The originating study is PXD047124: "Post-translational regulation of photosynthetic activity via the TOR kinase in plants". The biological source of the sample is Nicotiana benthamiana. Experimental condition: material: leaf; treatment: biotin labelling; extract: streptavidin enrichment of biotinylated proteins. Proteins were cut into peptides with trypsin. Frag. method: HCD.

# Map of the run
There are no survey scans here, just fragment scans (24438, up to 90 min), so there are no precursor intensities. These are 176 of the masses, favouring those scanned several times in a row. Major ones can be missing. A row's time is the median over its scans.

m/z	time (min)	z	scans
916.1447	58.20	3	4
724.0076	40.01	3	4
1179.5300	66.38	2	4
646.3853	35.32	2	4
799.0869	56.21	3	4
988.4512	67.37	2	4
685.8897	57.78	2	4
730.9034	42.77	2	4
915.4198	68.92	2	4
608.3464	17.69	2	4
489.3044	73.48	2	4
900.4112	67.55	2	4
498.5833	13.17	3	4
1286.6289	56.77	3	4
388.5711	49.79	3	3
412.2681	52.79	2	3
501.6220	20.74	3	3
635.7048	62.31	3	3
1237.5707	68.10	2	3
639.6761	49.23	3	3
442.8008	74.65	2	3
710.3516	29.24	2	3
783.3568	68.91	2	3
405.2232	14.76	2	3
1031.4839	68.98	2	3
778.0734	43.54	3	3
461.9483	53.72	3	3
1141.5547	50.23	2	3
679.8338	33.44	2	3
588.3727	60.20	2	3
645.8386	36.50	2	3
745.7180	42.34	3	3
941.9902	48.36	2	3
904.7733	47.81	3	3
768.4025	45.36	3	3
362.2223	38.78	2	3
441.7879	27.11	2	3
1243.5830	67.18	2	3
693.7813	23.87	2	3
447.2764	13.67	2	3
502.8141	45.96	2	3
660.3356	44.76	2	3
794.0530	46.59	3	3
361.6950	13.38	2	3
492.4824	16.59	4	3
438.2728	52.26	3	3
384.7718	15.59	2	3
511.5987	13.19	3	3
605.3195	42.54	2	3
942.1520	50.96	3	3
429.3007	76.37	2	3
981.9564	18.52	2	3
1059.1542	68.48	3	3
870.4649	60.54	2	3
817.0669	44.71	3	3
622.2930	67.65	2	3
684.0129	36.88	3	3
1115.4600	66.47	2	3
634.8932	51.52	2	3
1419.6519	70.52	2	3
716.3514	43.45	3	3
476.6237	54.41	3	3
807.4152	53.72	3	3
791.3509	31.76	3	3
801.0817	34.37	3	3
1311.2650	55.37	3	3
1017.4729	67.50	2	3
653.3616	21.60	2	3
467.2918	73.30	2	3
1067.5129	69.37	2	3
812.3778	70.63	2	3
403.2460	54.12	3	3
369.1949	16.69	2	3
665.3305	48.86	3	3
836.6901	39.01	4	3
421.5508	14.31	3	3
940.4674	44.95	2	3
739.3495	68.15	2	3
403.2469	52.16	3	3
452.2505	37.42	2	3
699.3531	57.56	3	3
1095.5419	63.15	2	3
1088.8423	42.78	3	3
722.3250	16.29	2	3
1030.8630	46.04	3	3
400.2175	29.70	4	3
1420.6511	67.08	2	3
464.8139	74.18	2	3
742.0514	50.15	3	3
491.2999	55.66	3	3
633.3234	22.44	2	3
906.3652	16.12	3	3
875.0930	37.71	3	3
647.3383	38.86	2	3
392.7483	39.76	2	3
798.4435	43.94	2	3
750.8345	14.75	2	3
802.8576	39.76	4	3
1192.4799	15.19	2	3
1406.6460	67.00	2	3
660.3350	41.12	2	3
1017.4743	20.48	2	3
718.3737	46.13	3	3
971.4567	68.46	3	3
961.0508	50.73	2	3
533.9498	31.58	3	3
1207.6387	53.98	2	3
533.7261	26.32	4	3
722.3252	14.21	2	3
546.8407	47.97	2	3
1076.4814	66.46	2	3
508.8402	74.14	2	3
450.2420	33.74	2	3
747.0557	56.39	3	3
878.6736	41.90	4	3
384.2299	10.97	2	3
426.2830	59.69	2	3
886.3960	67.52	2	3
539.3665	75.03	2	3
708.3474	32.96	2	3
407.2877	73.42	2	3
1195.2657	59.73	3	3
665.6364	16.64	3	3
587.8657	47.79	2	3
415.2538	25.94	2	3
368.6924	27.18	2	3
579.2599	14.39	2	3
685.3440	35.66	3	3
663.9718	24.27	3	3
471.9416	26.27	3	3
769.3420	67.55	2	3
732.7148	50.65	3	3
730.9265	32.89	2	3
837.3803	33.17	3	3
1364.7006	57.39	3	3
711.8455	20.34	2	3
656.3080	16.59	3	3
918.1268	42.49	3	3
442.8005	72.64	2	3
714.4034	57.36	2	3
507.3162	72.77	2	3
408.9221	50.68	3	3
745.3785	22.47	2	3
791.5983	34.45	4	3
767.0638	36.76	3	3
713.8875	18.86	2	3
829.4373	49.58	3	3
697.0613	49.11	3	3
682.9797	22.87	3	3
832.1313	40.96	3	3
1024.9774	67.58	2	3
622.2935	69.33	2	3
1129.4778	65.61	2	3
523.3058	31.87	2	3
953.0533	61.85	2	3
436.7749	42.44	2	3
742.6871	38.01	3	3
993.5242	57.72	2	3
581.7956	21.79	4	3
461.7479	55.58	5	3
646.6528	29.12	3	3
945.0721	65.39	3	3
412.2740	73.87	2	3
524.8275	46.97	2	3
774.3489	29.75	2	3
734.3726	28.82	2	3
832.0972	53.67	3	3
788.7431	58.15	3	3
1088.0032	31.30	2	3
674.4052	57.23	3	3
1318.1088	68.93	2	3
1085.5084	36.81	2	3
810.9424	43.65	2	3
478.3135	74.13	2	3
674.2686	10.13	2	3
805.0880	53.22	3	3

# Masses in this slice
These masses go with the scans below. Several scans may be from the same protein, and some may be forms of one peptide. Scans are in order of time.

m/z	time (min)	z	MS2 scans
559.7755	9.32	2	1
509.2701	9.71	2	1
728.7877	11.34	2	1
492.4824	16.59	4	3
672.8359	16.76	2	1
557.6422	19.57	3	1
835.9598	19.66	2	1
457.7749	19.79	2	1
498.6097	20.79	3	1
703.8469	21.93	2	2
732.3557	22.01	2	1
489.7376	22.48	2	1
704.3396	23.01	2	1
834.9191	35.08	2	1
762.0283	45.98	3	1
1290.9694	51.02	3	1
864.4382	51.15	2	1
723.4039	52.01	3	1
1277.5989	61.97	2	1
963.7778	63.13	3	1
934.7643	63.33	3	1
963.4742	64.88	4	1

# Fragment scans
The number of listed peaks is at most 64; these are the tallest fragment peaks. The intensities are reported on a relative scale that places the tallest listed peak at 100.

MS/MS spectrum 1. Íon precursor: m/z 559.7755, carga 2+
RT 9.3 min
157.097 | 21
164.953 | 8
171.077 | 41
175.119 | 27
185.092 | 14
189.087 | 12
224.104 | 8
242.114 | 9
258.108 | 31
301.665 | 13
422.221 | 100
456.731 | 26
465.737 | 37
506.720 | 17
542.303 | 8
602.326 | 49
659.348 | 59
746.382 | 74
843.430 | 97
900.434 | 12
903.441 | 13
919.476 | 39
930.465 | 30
Explained peaks: y9 2+ (422.221) | y9 (843.430) | y8 (746.382) | y7 (659.348) | y6 (602.326) | b2-H2O (171.077) | y10 2+ (465.737) | b3-H2O (258.108) | y10 (930.465) | y1 (175.119) | y10-H2O 2+ (456.731) | internal-SP-CO (157.097) | internal-SP (185.092) | y6 2+ (301.665) | b2 (189.087) | internal-PSG (242.114) | internal-PSG-H2O (224.104)
Matches:
* STSPSGPGATTR, 99%

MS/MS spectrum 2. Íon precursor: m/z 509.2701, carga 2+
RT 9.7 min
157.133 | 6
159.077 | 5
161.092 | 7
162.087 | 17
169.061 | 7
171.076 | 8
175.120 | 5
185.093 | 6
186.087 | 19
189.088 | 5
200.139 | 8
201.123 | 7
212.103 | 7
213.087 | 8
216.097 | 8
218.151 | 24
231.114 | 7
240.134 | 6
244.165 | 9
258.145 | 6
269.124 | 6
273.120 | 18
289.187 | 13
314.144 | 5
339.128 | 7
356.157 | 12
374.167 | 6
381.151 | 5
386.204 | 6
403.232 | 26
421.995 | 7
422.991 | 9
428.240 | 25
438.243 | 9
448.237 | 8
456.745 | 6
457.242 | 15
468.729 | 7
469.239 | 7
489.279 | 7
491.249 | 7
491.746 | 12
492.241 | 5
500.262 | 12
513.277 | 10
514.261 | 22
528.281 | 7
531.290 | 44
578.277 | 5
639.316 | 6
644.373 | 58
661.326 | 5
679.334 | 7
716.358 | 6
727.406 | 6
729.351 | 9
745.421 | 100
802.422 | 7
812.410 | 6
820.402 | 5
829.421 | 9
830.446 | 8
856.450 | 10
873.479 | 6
Explained peaks: y7 (745.421) | y6 (644.373) | y5 (531.290) | y4 (403.232) | y8-H2O 2+ (428.240) | y2 (218.151) | y5-NH3 (514.261) | internal-GQ (186.087) | b3 (273.120) | y9-NH3 2+ (457.242) | y3 (289.187) | prec-H2O 2+ (500.262) | b4-H2O (356.157) | y8-NH3 (856.450) | b7 (729.351) | y2-H2O (200.139) | y2-NH3 (201.123) | b5-H2O (469.239) | y7-H2O (727.406) | y4-NH3 (386.204) | y9-H2O 2+ (456.745) | y8 (873.479) | b4 (374.167) | internal-QNA (314.144)
Matches:
* SGQTLQNAAK, 99%

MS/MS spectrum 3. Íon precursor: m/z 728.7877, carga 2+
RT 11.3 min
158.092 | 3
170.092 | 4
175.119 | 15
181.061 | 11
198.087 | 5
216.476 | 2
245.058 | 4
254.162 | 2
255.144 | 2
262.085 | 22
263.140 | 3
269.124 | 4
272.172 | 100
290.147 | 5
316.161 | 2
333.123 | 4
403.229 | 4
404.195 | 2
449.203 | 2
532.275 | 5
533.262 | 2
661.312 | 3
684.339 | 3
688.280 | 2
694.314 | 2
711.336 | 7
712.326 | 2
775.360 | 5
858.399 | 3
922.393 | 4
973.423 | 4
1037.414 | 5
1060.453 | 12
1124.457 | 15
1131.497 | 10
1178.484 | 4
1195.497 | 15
Explained peaks: b2 (262.085) | y10 (1195.497) | y1 (175.119) | y9 (1124.457) | y9-CH4SO (1060.453) | y10-CH4SO (1131.497) | y8 (1037.414) | y6 (775.360) | y4 (532.275) | b2-CH4SO (198.087) | y2 (290.147) | y8-CH4SO (973.423) | b3-CH4SO (269.124) | y7 (922.393) | b3 (333.123) | b2-NH3 (245.058) | y3 (403.229) | y7-CH4SO (858.399) | y1-NH3 (158.092) | y5 (661.312)
Matches:
* NM(+15.99)ASDM(+15.99)NEELDR, 99%

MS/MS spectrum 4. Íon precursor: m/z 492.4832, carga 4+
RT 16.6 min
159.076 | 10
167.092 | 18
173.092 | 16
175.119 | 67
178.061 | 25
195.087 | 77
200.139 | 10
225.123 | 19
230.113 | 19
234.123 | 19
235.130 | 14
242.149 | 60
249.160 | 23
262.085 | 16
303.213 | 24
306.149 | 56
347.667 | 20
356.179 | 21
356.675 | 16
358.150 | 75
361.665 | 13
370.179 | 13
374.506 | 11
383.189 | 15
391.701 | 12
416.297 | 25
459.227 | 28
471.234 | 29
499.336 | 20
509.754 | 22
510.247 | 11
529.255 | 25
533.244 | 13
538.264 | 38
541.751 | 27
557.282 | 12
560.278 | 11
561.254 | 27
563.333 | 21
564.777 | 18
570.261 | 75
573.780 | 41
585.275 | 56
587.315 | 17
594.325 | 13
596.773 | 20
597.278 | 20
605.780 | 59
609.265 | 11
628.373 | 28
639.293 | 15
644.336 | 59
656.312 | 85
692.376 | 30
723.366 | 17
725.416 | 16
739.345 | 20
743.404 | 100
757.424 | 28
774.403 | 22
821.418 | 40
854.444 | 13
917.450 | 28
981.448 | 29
Explained peaks: b6 (656.312) | b2 (195.087) | y9 2+ (570.261) | b3 (358.150) | y1 (175.119) | y10 2+ (605.780) | b5 (585.275) | y10-CH4SO 2+ (573.780) | y6 (821.418) | y9-CH4SO 2+ (538.264) | y5 (692.376) | b4 (471.234) | y7 (981.448) | y7-CH4SO (917.450) | y6-CH4SO (757.424) | y5-CH4SO (628.373) | y8 2+ (541.751) | y9-H2O 2+ (561.254) | y3 (416.297) | y2 (303.213) | y8-CH4SO 2+ (509.754) | y4 (563.333) | b7-H2O (739.345) | y10-H2O 2+ (596.773) | y10-H2O 2+ M+1 (597.278) | y4-CH4SO (499.336) | internal-TAG (230.113) | a2 (167.092) | internal-TC(+57.02) (262.085) | internal-AT (173.092) | b6-NH3 (639.293) | b7-H2O 2+ (370.179) | a5 (557.282) | y3-NH3 2+ (200.139) | internal-GT (159.076)
Matches:
* GHYLNATAGTC(+57.02)EEM(+15.99)IKR, 99%

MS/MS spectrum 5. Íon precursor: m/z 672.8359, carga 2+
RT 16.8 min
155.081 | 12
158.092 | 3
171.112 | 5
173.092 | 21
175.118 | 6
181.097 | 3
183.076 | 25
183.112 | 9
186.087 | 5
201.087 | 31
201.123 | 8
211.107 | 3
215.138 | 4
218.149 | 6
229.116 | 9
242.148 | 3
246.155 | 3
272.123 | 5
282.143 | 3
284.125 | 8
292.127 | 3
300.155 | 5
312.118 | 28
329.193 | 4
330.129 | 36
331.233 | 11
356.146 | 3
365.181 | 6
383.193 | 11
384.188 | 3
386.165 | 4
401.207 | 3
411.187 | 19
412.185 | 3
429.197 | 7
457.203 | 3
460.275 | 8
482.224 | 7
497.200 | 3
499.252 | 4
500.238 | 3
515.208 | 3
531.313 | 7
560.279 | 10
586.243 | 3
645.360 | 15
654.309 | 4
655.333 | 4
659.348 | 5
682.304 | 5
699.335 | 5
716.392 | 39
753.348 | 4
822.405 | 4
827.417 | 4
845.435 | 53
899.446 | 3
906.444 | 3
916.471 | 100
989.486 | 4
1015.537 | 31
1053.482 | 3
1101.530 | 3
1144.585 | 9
Explained peaks: y9 (916.471) | y8 (845.435) | y7 (716.392) | b3 (330.129) | b2 (201.087) | y10 (1015.537) | b3-H2O (312.118) | b2-H2O (183.076) | a2 (173.092) | b4-H2O (411.187) | y6 (645.360) | y3 (331.233) | y11 (1144.585) | internal-EV (229.116) | y4 (460.275) | y2-NH3 (201.123) | b5-H2O (482.224) | y5 (531.313) | b4 (429.197) | y2 (218.149) | internal-AEV (300.155) | internal-AEA (272.123) | internal-VA (171.112) | b7-H2O (682.304) | internal-AN (186.087) | y8-H2O (827.417) | internal-AEAN (386.165) | y9-NH3 (899.446) | internal-AEV-H2O (282.143) | b5 (500.238) | internal-AN-CO (158.092) | internal-EV-H2O (211.107)
Matches:
* EAEVAEANAELAK, 99%

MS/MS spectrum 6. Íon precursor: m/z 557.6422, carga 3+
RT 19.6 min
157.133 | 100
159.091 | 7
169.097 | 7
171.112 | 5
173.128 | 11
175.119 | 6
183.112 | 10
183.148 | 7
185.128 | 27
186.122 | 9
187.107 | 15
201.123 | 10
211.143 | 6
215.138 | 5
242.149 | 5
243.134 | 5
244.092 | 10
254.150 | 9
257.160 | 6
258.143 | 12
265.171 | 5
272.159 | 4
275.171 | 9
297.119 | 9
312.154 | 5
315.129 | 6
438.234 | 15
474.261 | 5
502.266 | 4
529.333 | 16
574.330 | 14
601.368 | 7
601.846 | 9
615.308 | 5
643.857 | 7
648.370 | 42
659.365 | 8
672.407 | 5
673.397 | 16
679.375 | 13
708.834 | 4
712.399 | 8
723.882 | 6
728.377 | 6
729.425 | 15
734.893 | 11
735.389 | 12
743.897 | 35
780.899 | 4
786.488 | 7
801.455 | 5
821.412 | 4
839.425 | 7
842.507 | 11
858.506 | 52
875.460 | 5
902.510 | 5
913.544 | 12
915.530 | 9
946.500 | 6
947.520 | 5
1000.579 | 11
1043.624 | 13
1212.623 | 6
Explained peaks: a2 (157.133) | y7 (858.506) | y5 (648.370) | y13 2+ (743.897) | b2 (185.128) | y3 (438.234) | y12 2+ (679.375) | y9 (1043.624) | y13-NH3 2+ (735.389) | y2-NH3 (258.143) | y13-H2O 2+ (734.893) | internal-NE (244.092) | internal-GK (186.122) | y2 (275.171) | internal-EAN-H2O (297.119) | internal-PLPLYQ (712.399) | internal-PL-CO (183.148) | y11 2+ (643.857) | y2-H2O (257.160) | internal-PL (211.143) | internal-EAN (315.129) | internal-IE-CO (215.138) | internal-IE (243.134) | internal-PLYQ (502.266)
Matches:
* AIEANEGKPLPLYQK, 99%

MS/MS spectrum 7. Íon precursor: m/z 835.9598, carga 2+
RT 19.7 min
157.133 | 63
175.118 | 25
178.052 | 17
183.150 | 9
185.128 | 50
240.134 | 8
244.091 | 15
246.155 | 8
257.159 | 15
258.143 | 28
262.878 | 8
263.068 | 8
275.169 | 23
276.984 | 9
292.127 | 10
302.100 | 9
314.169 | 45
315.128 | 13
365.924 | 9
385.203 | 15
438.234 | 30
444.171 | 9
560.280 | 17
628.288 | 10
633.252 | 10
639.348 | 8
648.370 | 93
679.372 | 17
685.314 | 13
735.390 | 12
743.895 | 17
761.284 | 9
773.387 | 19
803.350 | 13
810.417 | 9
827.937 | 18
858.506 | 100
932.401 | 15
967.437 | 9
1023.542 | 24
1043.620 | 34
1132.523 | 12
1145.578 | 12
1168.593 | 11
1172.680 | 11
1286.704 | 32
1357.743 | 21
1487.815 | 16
The same neutral mass as scan 6, in a different charge state and at about the same time. Recurring here: scan 6's b2, y2, y3, y5, y7, y9, y12 2+ and y13 2+.
Explained peaks: y7 (858.506) | y5 (648.370) | a2 (157.133) | b2 (185.128) | b3 (314.169) | y9 (1043.620) | y11 (1286.704) | y3 (438.234) | y2-NH3 (258.143) | b10 (1023.542) | y2 (275.169) | y12 (1357.743) | y13 2+ (743.895) | y12 2+ (679.372) | internal-NE (244.091) | y2-H2O (257.159) | b4 (385.203) | internal-EAN (315.128) | b7 (685.314) | y13-NH3 2+ (735.390) | y10 (1172.680) | internal-YQ (292.127) | b6 (628.288) | internal-EANE (444.171)
Matches:
* AIEANEGKPLPLYQK, 99%

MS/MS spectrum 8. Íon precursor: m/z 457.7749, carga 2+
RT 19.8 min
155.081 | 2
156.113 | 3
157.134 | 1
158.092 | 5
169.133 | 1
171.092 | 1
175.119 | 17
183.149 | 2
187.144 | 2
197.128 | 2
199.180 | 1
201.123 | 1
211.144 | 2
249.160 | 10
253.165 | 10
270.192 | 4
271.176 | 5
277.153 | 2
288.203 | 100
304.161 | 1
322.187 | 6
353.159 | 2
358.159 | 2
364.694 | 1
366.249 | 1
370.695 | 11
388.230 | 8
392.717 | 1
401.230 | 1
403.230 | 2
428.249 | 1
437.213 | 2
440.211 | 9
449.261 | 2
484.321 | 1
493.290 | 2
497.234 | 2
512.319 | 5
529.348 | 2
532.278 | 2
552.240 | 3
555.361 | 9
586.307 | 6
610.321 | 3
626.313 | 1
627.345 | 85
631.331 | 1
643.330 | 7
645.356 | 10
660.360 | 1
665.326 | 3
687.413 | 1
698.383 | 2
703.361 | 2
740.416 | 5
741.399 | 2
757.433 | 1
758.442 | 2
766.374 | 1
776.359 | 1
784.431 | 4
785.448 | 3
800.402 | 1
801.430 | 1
Explained peaks: y2 (288.203) | b5 (627.345) | y1 (175.119) | y5 (645.356) | b2-NH3 (253.165) | b4 (512.319) | y1-NH3 (158.092) | y2-NH3 (271.176) | b2 (270.192) | y6-NH3 (784.431) | b5-NH3 (610.321) | prec-NH3 2+ (449.261) | y3 (403.230) | internal-LED (358.159) | a4 (484.321) | y6-NH3 2+ (392.717) | y6 2+ (401.230) | b3-NH3 (366.249)
Matches:
* LRLEDLR, 95%
* IRIEDIR, 5%
Leucine and isoleucine cannot be told apart here.

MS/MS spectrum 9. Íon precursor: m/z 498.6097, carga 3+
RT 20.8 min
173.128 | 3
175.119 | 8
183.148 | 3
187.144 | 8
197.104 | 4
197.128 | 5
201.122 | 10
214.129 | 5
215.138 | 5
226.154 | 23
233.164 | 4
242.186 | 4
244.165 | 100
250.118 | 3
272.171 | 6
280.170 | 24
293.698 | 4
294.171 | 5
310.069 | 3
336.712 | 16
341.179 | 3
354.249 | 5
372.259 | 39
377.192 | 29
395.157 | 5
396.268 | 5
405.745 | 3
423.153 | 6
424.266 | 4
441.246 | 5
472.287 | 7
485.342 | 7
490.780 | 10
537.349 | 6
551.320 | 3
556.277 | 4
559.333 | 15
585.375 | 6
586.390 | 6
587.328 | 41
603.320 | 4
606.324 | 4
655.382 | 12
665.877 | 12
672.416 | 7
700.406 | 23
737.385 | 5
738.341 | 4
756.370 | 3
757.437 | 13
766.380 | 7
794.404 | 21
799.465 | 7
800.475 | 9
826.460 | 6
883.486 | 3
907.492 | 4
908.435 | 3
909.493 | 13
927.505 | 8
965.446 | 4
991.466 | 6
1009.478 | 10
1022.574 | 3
Explained peaks: y2 (244.165) | b5 (587.328) | y3 (372.259) | b3 (377.192) | b6 (700.406) | y2-H2O (226.154) | y7 (794.404) | a5 (559.333) | b7 (757.437) | y12 2+ (665.877) | b9 (1009.478) | internal-TI-CO (187.144) | y4 (485.342) | a6 (672.416) | internal-LGC(+47.98)T (423.153) | y5 (586.390) | b9-H2O (991.466) | internal-GR (214.129) | y6 (737.385) | internal-TI (215.138) | internal-TI-H2O (197.128) | y3-H2O (354.249) | b5 2+ (294.171) | y5 2+ (293.698) | y8 (907.492) | internal-IK (242.186) | internal-GRPL (424.266) | internal-GC(+47.98)T (310.069) | b8 (908.435)
Matches:
* YGRPLLGC(+47.98)TIKPK, 90%

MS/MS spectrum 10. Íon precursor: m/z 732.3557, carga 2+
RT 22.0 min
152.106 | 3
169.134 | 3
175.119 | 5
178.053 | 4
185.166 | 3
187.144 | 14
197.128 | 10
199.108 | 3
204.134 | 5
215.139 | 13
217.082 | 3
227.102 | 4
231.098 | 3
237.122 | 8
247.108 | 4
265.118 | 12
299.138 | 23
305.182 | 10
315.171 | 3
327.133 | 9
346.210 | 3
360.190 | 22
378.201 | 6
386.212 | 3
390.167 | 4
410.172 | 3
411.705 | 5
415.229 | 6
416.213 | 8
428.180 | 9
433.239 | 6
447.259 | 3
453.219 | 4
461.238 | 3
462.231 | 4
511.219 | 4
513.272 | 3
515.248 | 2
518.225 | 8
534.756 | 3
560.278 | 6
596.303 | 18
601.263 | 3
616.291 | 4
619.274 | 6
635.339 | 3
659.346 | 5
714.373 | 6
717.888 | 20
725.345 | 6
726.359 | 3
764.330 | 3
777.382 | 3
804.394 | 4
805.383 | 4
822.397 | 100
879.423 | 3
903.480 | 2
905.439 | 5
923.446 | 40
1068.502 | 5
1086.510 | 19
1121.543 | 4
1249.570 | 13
Explained peaks: none made
Matches: no reliable match

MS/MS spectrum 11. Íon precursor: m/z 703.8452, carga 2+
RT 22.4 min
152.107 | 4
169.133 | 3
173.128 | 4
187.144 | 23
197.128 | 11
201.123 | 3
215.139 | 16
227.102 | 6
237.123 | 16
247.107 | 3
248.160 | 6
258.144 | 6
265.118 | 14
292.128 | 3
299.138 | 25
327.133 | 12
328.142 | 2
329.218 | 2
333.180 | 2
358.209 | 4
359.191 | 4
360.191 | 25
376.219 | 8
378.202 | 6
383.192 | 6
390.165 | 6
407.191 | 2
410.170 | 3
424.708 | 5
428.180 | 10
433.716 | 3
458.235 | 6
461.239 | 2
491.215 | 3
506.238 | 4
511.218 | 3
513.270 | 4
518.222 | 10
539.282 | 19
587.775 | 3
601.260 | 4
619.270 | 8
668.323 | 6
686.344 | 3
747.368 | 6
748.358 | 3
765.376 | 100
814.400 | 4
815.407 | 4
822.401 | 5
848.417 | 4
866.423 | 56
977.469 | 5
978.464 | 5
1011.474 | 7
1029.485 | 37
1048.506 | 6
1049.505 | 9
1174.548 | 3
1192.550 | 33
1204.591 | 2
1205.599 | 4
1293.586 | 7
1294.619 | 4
Explained peaks: y6 (765.376) | y7 (866.423) | y8 (1029.485) | y9 (1192.550) | b3-H2O (360.191) | internal-YY-CO (299.138) | a2 (187.144) | y4 (539.282) | internal-TY-CO (237.123) | b2 (215.139) | internal-TY (265.118) | internal-YY (327.133) | b2-H2O (197.128) | internal-TYY (428.180) | internal-PEYQ (518.222) | internal-PEYQT (619.270) | y3 (376.219) | y8-H2O (1011.474) | y10 (1293.586) | internal-PEY (390.165) | y6-H2O (747.368) | y5 (668.323) | internal-PE (227.102) | y2 (248.160) | y6 2+ (383.192) | b3 (378.202) | y7-H2O 2+ (424.708) | y3-NH3 (359.191) | y7-H2O (848.417) | y3-H2O (358.209) | y8-H2O 2+ (506.238) | internal-YQ (292.128) | y9-H2O 2+ (587.775) | internal-TY-H2O (247.107) | y7 2+ (433.716) | internal-TYY-H2O (410.170) | internal-YTPE (491.215) | y9-H2O (1174.548)
Matches:
* LTYYTPEYQTK, 99%
Further peaks fit a co-eluting peptide: SLGVAYQEVPEGR (2+, m/z 702.86): b2 (201.123) | b3 (258.144) | y4 (458.235) | y6 (686.344) | y7 (814.400) | y8 (977.469) | y9 (1048.506) | y11 (1204.591)

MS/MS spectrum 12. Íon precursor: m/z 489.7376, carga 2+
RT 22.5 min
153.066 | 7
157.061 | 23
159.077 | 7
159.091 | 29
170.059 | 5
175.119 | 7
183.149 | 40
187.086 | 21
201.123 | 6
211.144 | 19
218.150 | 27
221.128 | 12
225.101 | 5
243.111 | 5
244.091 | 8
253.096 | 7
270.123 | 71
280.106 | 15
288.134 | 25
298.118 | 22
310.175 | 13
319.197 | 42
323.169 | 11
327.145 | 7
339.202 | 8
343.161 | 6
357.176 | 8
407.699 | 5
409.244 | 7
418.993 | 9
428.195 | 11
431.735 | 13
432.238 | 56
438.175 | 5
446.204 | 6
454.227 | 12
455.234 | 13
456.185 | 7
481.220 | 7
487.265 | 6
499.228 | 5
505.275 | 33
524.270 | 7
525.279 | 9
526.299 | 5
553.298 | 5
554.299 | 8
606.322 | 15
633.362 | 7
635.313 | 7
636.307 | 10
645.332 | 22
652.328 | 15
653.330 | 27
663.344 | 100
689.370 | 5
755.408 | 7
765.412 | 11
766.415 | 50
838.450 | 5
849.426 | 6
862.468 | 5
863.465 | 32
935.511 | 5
Explained peaks: y6 (663.344) | y3 (319.197) | y4 (505.275) | immonium W (159.091) | y2 (218.150) | a2 (288.134) | y6-H2O (645.332) | b2-H2O (298.118) | y5 (606.322) | y6-H2O 2+ (323.169) | b4-H2O (456.185) | prec-NH3 2+ (481.220) | y7 (849.426) | y2-NH3 (201.123) | y4-H2O (487.265) | internal-GTWT (446.204)
Matches:
* EWGTWTAK, 99%

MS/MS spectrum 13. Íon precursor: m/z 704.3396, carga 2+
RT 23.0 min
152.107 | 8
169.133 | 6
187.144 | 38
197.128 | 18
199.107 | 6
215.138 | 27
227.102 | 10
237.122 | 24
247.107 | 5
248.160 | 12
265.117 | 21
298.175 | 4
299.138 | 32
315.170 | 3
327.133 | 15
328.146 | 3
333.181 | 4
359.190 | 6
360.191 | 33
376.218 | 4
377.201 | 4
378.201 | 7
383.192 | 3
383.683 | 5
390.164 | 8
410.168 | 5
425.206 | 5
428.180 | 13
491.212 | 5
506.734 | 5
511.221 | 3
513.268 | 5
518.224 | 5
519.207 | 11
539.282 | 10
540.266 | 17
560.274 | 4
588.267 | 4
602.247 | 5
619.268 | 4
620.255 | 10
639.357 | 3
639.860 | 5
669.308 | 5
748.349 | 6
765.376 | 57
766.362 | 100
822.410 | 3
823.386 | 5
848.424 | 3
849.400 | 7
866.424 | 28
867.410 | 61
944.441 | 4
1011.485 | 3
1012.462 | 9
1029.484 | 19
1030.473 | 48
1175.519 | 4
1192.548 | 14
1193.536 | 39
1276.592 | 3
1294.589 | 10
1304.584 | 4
Against scan 11, this peptide measures about 0.99 Da heavier. Recurring here: scan 11's b2, b3 and y2. Moved by the same mass, divided by the ion's charge: scan 11's y3 to 377.201, y4 to 540.266, y5 to 669.308, y6 to 766.362, y6 2+ to 383.683.
Explained peaks: y6 (766.362) | y7 (867.410) | y8 (1030.473) | y9 (1193.536) | a2 (187.144) | b3-H2O (360.191) | internal-YY-CO (299.138) | b2 (215.138) | internal-TY-CO (237.122) | internal-TY (265.117) | b2-H2O (197.128) | y4 (540.266) | internal-YY (327.133) | internal-TYY (428.180) | y2 (248.160) | internal-PEYQ(+0.98) (519.207) | internal-PEYQ(+0.98)T (620.255) | y10 (1294.589) | internal-PE (227.102) | y8-H2O (1012.462) | internal-PEY (390.164) | y7-H2O (849.400) | b3 (378.201) | y3-H2O (359.190) | internal-TP (199.107) | y6-H2O (748.349) | y6 2+ (383.683) | internal-YTPE (491.212) | internal-TY-H2O (247.107) | internal-TYY-H2O (410.168) | y8-H2O 2+ (506.734) | y5 (669.308) | y7-H2O 2+ (425.206) | y9-H2O (1175.519) | y9-H2O 2+ (588.267) | y3 (377.201)
Matches:
* LTYYTPEYQ(+0.98)TK, 90%

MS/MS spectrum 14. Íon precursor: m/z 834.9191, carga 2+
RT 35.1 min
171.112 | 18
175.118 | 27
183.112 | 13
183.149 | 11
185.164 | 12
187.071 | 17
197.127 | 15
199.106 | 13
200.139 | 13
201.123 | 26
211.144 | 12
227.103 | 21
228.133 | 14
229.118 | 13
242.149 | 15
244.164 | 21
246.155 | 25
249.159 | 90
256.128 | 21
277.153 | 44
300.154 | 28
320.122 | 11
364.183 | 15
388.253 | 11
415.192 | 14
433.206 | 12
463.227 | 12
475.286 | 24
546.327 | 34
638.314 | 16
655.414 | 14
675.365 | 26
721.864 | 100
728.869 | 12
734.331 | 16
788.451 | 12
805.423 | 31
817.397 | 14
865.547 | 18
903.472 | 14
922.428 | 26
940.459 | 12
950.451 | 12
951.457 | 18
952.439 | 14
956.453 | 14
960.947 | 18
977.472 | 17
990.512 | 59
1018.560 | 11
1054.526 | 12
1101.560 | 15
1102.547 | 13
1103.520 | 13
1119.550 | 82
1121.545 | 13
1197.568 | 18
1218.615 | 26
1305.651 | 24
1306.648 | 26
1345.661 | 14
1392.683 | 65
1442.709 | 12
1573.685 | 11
Explained peaks: a2 (249.159) | y10 (1119.550) | y13 (1392.683) | y9 (990.512) | b2 (277.153) | y5 (546.327) | y12 M+1 (1306.648) | y6 (675.365) | y11 (1218.615) | y4 (475.286) | y12 (1305.651) | b3 (364.183) | y8 (903.472) | y7 (788.451) | b4-H2O (433.206) | y3 (388.253)
Matches:
* LYSSVESDIEASLQK, 99%

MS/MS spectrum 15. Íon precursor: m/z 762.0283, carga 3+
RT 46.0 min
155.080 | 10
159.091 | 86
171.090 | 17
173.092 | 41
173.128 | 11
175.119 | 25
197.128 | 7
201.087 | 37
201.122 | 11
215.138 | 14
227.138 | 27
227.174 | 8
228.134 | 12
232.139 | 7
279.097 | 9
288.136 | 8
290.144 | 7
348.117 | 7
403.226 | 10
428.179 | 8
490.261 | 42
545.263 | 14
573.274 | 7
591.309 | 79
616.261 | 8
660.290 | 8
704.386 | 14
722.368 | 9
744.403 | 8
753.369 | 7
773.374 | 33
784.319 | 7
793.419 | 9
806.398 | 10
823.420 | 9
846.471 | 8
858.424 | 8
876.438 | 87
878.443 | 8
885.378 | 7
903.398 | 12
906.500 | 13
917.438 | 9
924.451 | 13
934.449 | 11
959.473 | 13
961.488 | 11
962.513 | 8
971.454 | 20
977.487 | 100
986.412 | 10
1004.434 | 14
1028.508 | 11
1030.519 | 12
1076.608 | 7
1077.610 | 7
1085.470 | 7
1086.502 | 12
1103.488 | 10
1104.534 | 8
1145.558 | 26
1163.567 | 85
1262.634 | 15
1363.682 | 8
Explained peaks: y9 (977.487) | y8 (876.438) | immonium W (159.091) | y10 (1163.567) | y5 (591.309) | y4 (490.261) | a2 (173.092) | b2 (201.087) | y10-H2O (1145.558) | y1 (175.119) | y11 (1262.634) | internal-LT (215.138) | y6 (704.386) | b10-H2O (1004.434) | y9-H2O (959.473) | internal-TV-CO (173.128) | internal-TV (201.122) | y3 (403.226) | b11-H2O (1103.488) | y12 (1363.682) | internal-TW (288.136) | b7-H2O (616.261) | y8-H2O (858.424) | internal-LT-H2O (197.128) | y2 (290.144)
Matches:
* AESSTGTWTTVWTDGLTSLDR, 99%

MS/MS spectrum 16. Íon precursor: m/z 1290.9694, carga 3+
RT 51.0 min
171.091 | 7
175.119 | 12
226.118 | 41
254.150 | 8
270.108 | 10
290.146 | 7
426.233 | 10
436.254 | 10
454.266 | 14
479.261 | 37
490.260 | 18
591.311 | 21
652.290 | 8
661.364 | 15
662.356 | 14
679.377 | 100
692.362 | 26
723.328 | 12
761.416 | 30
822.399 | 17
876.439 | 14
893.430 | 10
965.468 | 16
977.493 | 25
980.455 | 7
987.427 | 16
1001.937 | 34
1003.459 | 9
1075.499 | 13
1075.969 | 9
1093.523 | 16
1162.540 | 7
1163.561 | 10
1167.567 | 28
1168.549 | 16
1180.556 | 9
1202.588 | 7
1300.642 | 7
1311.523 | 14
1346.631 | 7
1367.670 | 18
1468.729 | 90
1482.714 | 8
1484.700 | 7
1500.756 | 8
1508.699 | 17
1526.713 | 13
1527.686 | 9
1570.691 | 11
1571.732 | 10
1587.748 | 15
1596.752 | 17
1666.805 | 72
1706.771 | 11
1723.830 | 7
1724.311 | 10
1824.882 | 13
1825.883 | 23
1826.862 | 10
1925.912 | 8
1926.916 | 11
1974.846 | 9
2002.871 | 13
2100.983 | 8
Explained peaks: b7 (679.377) | y13 (1468.729) | internal-PQ (226.118) | internal-PQPGV (479.261) | y7 (761.416) | y10 (1167.567) | y9 (977.493) | y16 M+1 (1825.883) | y5 (591.311) | y12 (1367.670) | y4 (490.260) | y31 2+ (1596.752) | b7-H2O (661.364) | y31-H2O 2+ (1587.748) | b7-NH3 (662.356) | y8 (876.439) | y16 (1824.882) | y1 (175.119) | y36-H2O 2+ (1826.862) | b4 (426.233) | b16 (1500.756) | internal-PGV (254.150) | b12 (1202.588) | y2 (290.146)
Matches:
* VTPQPGVPPEEAGAAVAAESSTGIWTTVW(+3.99)TDGLTSLDR, 40%

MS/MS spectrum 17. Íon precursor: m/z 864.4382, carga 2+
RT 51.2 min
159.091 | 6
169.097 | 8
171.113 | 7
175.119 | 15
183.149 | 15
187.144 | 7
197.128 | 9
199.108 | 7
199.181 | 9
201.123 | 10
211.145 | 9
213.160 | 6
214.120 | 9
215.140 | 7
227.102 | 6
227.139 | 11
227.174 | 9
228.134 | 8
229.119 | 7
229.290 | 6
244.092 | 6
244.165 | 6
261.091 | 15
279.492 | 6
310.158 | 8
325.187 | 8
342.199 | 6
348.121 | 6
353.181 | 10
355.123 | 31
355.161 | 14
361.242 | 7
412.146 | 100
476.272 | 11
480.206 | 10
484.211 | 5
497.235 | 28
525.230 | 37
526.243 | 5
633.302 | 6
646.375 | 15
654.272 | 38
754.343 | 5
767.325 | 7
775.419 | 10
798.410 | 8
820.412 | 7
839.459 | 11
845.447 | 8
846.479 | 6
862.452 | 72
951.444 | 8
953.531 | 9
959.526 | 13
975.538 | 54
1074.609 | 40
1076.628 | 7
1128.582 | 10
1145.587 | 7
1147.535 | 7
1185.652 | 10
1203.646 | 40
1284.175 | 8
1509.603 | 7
Explained peaks: b4 (412.146) | y8 (862.452) | y9 (975.538) | y11 (1203.646) | y10 (1074.609) | b6 (654.272) | b5 (525.230) | b3 (355.123) | a5 (497.235) | y6 (646.375) | y4 (476.272) | internal-IS (201.123) | y7 (775.419) | internal-TL-H2O (197.128) | internal-TL (215.140) | y3 (361.242) | internal-TL-CO (187.144) | internal-EV (229.119) | internal-GL (171.113) | internal-DQ (244.092) | internal-VI (213.160)
Matches:
* (-17.03)-QDQGLEVISEGLDTLK, 99%

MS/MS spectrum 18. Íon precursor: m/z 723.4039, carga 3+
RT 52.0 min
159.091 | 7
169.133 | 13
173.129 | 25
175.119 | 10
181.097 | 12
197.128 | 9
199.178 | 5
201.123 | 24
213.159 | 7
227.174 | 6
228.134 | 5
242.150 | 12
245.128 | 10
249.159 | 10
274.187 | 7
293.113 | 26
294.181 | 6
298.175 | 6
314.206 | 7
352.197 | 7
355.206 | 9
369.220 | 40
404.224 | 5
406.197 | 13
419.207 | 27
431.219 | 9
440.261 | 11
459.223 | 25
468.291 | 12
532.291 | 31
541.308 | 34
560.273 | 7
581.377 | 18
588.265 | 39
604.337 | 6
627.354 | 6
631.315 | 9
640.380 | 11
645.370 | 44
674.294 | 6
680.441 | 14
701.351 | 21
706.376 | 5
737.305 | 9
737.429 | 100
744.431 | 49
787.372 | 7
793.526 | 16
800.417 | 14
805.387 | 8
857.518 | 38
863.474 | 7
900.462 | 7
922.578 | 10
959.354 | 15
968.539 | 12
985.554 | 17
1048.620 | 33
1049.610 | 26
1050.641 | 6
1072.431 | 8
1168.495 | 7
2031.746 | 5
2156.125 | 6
Explained peaks: y7 (737.429) | y3 (369.220) | y5 (541.308) | y10 (1048.620) | a2 (173.129) | b2 (201.123) | y4 (440.261) | y6 (640.380) | y1 (175.119) | immonium W (159.091) | y3-NH3 (352.197) | b3 (314.206) | b8-H2O (900.462) | internal-SLP (298.175)
Matches:
* SLLPFWSSSLPTLPVTAPPR with an M+2 precursor, 90%

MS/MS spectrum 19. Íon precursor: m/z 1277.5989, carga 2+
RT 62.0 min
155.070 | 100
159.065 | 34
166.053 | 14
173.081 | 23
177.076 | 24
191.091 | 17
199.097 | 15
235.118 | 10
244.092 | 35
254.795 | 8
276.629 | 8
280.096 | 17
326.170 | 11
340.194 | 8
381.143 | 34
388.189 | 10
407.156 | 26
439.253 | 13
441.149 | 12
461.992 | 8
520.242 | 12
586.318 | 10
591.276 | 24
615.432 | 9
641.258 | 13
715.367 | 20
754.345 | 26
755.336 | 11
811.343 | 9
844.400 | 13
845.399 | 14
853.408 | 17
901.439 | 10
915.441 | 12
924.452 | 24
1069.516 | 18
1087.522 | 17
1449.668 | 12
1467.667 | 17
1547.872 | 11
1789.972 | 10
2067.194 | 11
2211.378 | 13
Explained peaks: b2 (244.092) | y3 (381.143) | b6 (754.345) | b3 (407.156) | b5 (591.276) | b8 (924.452) | internal-PLDLFE (715.367) | b7 (853.408) | y2 (280.096) | y13 (1467.667) | y1 (166.053) | internal-PLDL (439.253) | b4 (520.242) | y13-H2O (1449.668) | internal-PLD (326.170)
Matches:
* DQYIAYVAYPLDLFEEGSVTNM(+15.99), 90%

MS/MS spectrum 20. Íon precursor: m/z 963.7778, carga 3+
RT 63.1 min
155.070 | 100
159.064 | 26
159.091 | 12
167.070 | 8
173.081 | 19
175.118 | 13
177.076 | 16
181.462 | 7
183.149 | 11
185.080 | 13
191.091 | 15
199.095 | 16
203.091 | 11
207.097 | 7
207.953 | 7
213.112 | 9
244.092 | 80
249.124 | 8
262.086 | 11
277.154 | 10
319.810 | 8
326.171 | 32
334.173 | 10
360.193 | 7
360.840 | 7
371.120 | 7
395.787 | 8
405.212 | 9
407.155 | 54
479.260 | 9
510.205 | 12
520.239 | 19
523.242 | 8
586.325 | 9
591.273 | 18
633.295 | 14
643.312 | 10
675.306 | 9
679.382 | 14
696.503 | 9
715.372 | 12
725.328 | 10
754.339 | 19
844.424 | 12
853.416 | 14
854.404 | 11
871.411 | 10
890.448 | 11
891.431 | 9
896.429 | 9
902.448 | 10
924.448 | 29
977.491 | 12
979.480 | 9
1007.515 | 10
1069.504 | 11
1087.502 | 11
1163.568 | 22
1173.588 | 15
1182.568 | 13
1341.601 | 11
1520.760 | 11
Against scan 19, this peptide measures about 335.13 Da heavier. Shared peaks include that scan's b2, b3, b4, b5, b6 and b8.
Explained peaks: b2 (244.092) | b3 (407.155) | internal-PLD (326.171) | b8 (924.448) | b4 (520.239) | b6 (754.339) | b5 (591.273) | b9-H2O (1069.504) | b9 (1087.502) | internal-AYV (334.173) | internal-PLDLF (586.325) | internal-QYI (405.212) | y2 (207.097)
Matches:
* DQYIAYVAYPLDLFEEGSVTNM(+15.99)FTS, 85%
* DQYIAYVAYP(+15.99)LDLFEEGSVTNMFTS, 5%
Too few site-determining ions to place the modification firmly.

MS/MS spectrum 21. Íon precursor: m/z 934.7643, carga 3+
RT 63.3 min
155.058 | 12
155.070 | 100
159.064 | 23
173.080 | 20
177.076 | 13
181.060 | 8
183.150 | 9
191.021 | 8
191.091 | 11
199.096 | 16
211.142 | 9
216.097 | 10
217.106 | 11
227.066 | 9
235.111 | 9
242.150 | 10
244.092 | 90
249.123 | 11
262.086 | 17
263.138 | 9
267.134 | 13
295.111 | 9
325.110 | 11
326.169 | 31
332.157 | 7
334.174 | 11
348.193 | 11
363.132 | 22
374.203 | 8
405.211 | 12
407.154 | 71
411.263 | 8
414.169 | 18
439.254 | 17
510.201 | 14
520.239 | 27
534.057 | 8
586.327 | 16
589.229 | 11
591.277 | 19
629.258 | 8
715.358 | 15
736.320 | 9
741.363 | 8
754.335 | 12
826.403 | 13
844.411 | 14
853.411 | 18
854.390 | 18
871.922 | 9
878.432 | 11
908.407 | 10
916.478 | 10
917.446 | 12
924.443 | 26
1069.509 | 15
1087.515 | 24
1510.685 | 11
Relative to scan 20, the neutral mass is about 87.04 Da lighter. The peaks in common include that scan's b2, b3, b4, b5, b6, b8 and b9.
Explained peaks: b2 (244.092) | b3 (407.154) | internal-PLD (326.169) | b4 (520.239) | b8 (924.443) | b9 (1087.515) | internal-TNM(+15.99) (363.132) | b5 (591.277) | y3 (414.169) | b7 (853.411) | internal-PLDL (439.254) | internal-PLDLF (586.327) | b9-H2O (1069.509) | y4-H2O (510.201) | y2 (267.134) | b6 (754.335) | internal-QYI (405.211) | internal-AYV (334.174) | internal-YIA (348.193) | y2-H2O (249.123) | a2 (216.097) | b2-NH3 (227.066) | b6-H2O (736.320) | y5 (629.258)
Matches:
* DQYIAYVAYPLDLFEEGSVTNM(+15.99)FT, 90%

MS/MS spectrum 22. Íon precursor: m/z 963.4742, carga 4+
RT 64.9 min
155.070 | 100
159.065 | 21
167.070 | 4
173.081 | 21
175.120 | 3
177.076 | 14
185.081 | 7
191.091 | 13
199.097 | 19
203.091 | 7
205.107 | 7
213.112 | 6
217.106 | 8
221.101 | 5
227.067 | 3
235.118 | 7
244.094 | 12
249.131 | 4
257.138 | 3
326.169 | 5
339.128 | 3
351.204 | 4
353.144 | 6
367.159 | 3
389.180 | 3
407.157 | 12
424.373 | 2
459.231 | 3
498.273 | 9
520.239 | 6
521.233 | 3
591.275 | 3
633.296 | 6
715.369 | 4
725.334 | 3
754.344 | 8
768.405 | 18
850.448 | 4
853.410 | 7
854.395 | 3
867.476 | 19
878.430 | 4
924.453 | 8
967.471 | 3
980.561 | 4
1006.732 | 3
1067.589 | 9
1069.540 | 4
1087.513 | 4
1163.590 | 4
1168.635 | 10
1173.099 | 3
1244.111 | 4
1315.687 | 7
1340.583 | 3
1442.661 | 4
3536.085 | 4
Compared with scan 20, the neutral mass is about 961.56 Da heavier. The peaks in common include that scan's b2, b3, b4, b5, b6, b8 and b9. Moved by the same mass: scan 20's y2 to 1168.635 (y11 here).
Explained peaks: y8 (867.476) | y7 (768.405) | b2 (244.094) | b3 (407.157) | y11 (1168.635) | y10 (1067.589) | y4 (498.273) | b6 (754.344) | b8 (924.453) | b7 (853.410) | b4 (520.239) | internal-PLD (326.169) | y3 (351.204) | y9 (980.561) | internal-PLDLFE (715.369) | y8-NH3 (850.448) | b9 (1087.513) | b5 (591.275) | b2-NH3 (227.067)
Matches:
* DQYIAYVAYPLDLFEEGSVTNM(+15.99)FTSIVGNVFGFK, 90%

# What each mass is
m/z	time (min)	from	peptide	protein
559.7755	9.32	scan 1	STSPSGPGATTR	Zinc finger protein-like 1 homolog (A0A1U7WTA6)
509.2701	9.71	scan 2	SGQTLQNAAK	Flotillin-like (A0A1U7WFS0)
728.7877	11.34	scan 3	NM(+15.99)ASDM(+15.99)NEELDR	Syntaxin-71-like (A0A1U7VMJ0)
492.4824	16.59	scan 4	GHYLNATAGTC(+57.02)EEM(+15.99)IKR	rbcL
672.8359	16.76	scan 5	EAEVAEANAELAK	Flotillin-like (A0A1U7WFS0)
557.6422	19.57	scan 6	AIEANEGKPLPLYQK	dtc1
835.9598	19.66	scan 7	AIEANEGKPLPLYQK	dtc1
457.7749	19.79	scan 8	LRLEDLR	rbcL
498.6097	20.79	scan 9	YGRPLLGC(+47.98)TIKPK	rbcL
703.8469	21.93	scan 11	LTYYTPEYQTK	rbcL
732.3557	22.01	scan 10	not assigned	-
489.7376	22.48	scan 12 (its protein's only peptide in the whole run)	EWGTWTAK	Mitochondrial import receptor subunit TOM7-1 (A0A1U7Y4B5) (rests on one peptide)
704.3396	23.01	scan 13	LTYYTPEYQ(+0.98)TK	rbcL
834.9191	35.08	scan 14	LYSSVESDIEASLQK	a variant or close relative of Syntaxin-71-like (A0A1U7VMJ0)
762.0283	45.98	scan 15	AESSTGTWTTVWTDGLTSLDR	rbcL
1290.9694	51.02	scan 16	VTPQPGVPPEEAGAAVAAESSTGIWTTVW(+3.99)TDGLTSLDR (only a guess)	a variant or close relative of rbcL, if the peptide is right
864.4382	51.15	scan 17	(-17.03)-QDQGLEVISEGLDTLK	Syntaxin-71-like (A0A1U7VMJ0)
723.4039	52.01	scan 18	SLLPFWSSSLPTLPVTAPPR with an M+2 precursor	Zinc finger protein-like 1 homolog (A0A1U7WTA6)
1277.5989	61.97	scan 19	DQYIAYVAYPLDLFEEGSVTNM(+15.99)	rbcL
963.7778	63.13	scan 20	DQYIAYVAYPLDLFEEGSVTNM(+15.99)FTS (site uncertain)	rbcL
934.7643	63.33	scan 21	DQYIAYVAYPLDLFEEGSVTNM(+15.99)FT	rbcL
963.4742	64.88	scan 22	DQYIAYVAYPLDLFEEGSVTNM(+15.99)FTSIVGNVFGFK	rbcL

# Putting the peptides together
- Scans 1 and 18: 2 peptides of Zinc finger protein-like 1 homolog (LOC104227033, A0A1U7WTA6, Nicotiana sylvestris). These scans cover residues 213-224 and 264-283 of its 343 residues.
- Scans 2 and 5: 2 peptides of Flotillin-like (LOC104228112, A0A1U7WFS0, Nicotiana sylvestris). These scans cover residues 195-204 and 239-251 of its 479 residues.
- Scans 3, 14 and 17: 3 peptides of Syntaxin-71-like (LOC104218712, A0A1U7VMJ0, Nicotiana sylvestris) or of its close relatives.
- Scans 4, 8, 9, 11, 13, 15, 19, 20, 21 and 22: 9 peptides of Ribulose bisphosphate carboxylase large chain (rbcL, Q3C1J4, Nicotiana sylvestris). These scans cover residues 22-32, 59-79, 95-128, 133-139, 165-177 and 237-253 of its 477 residues. Scan 16 may belong here too.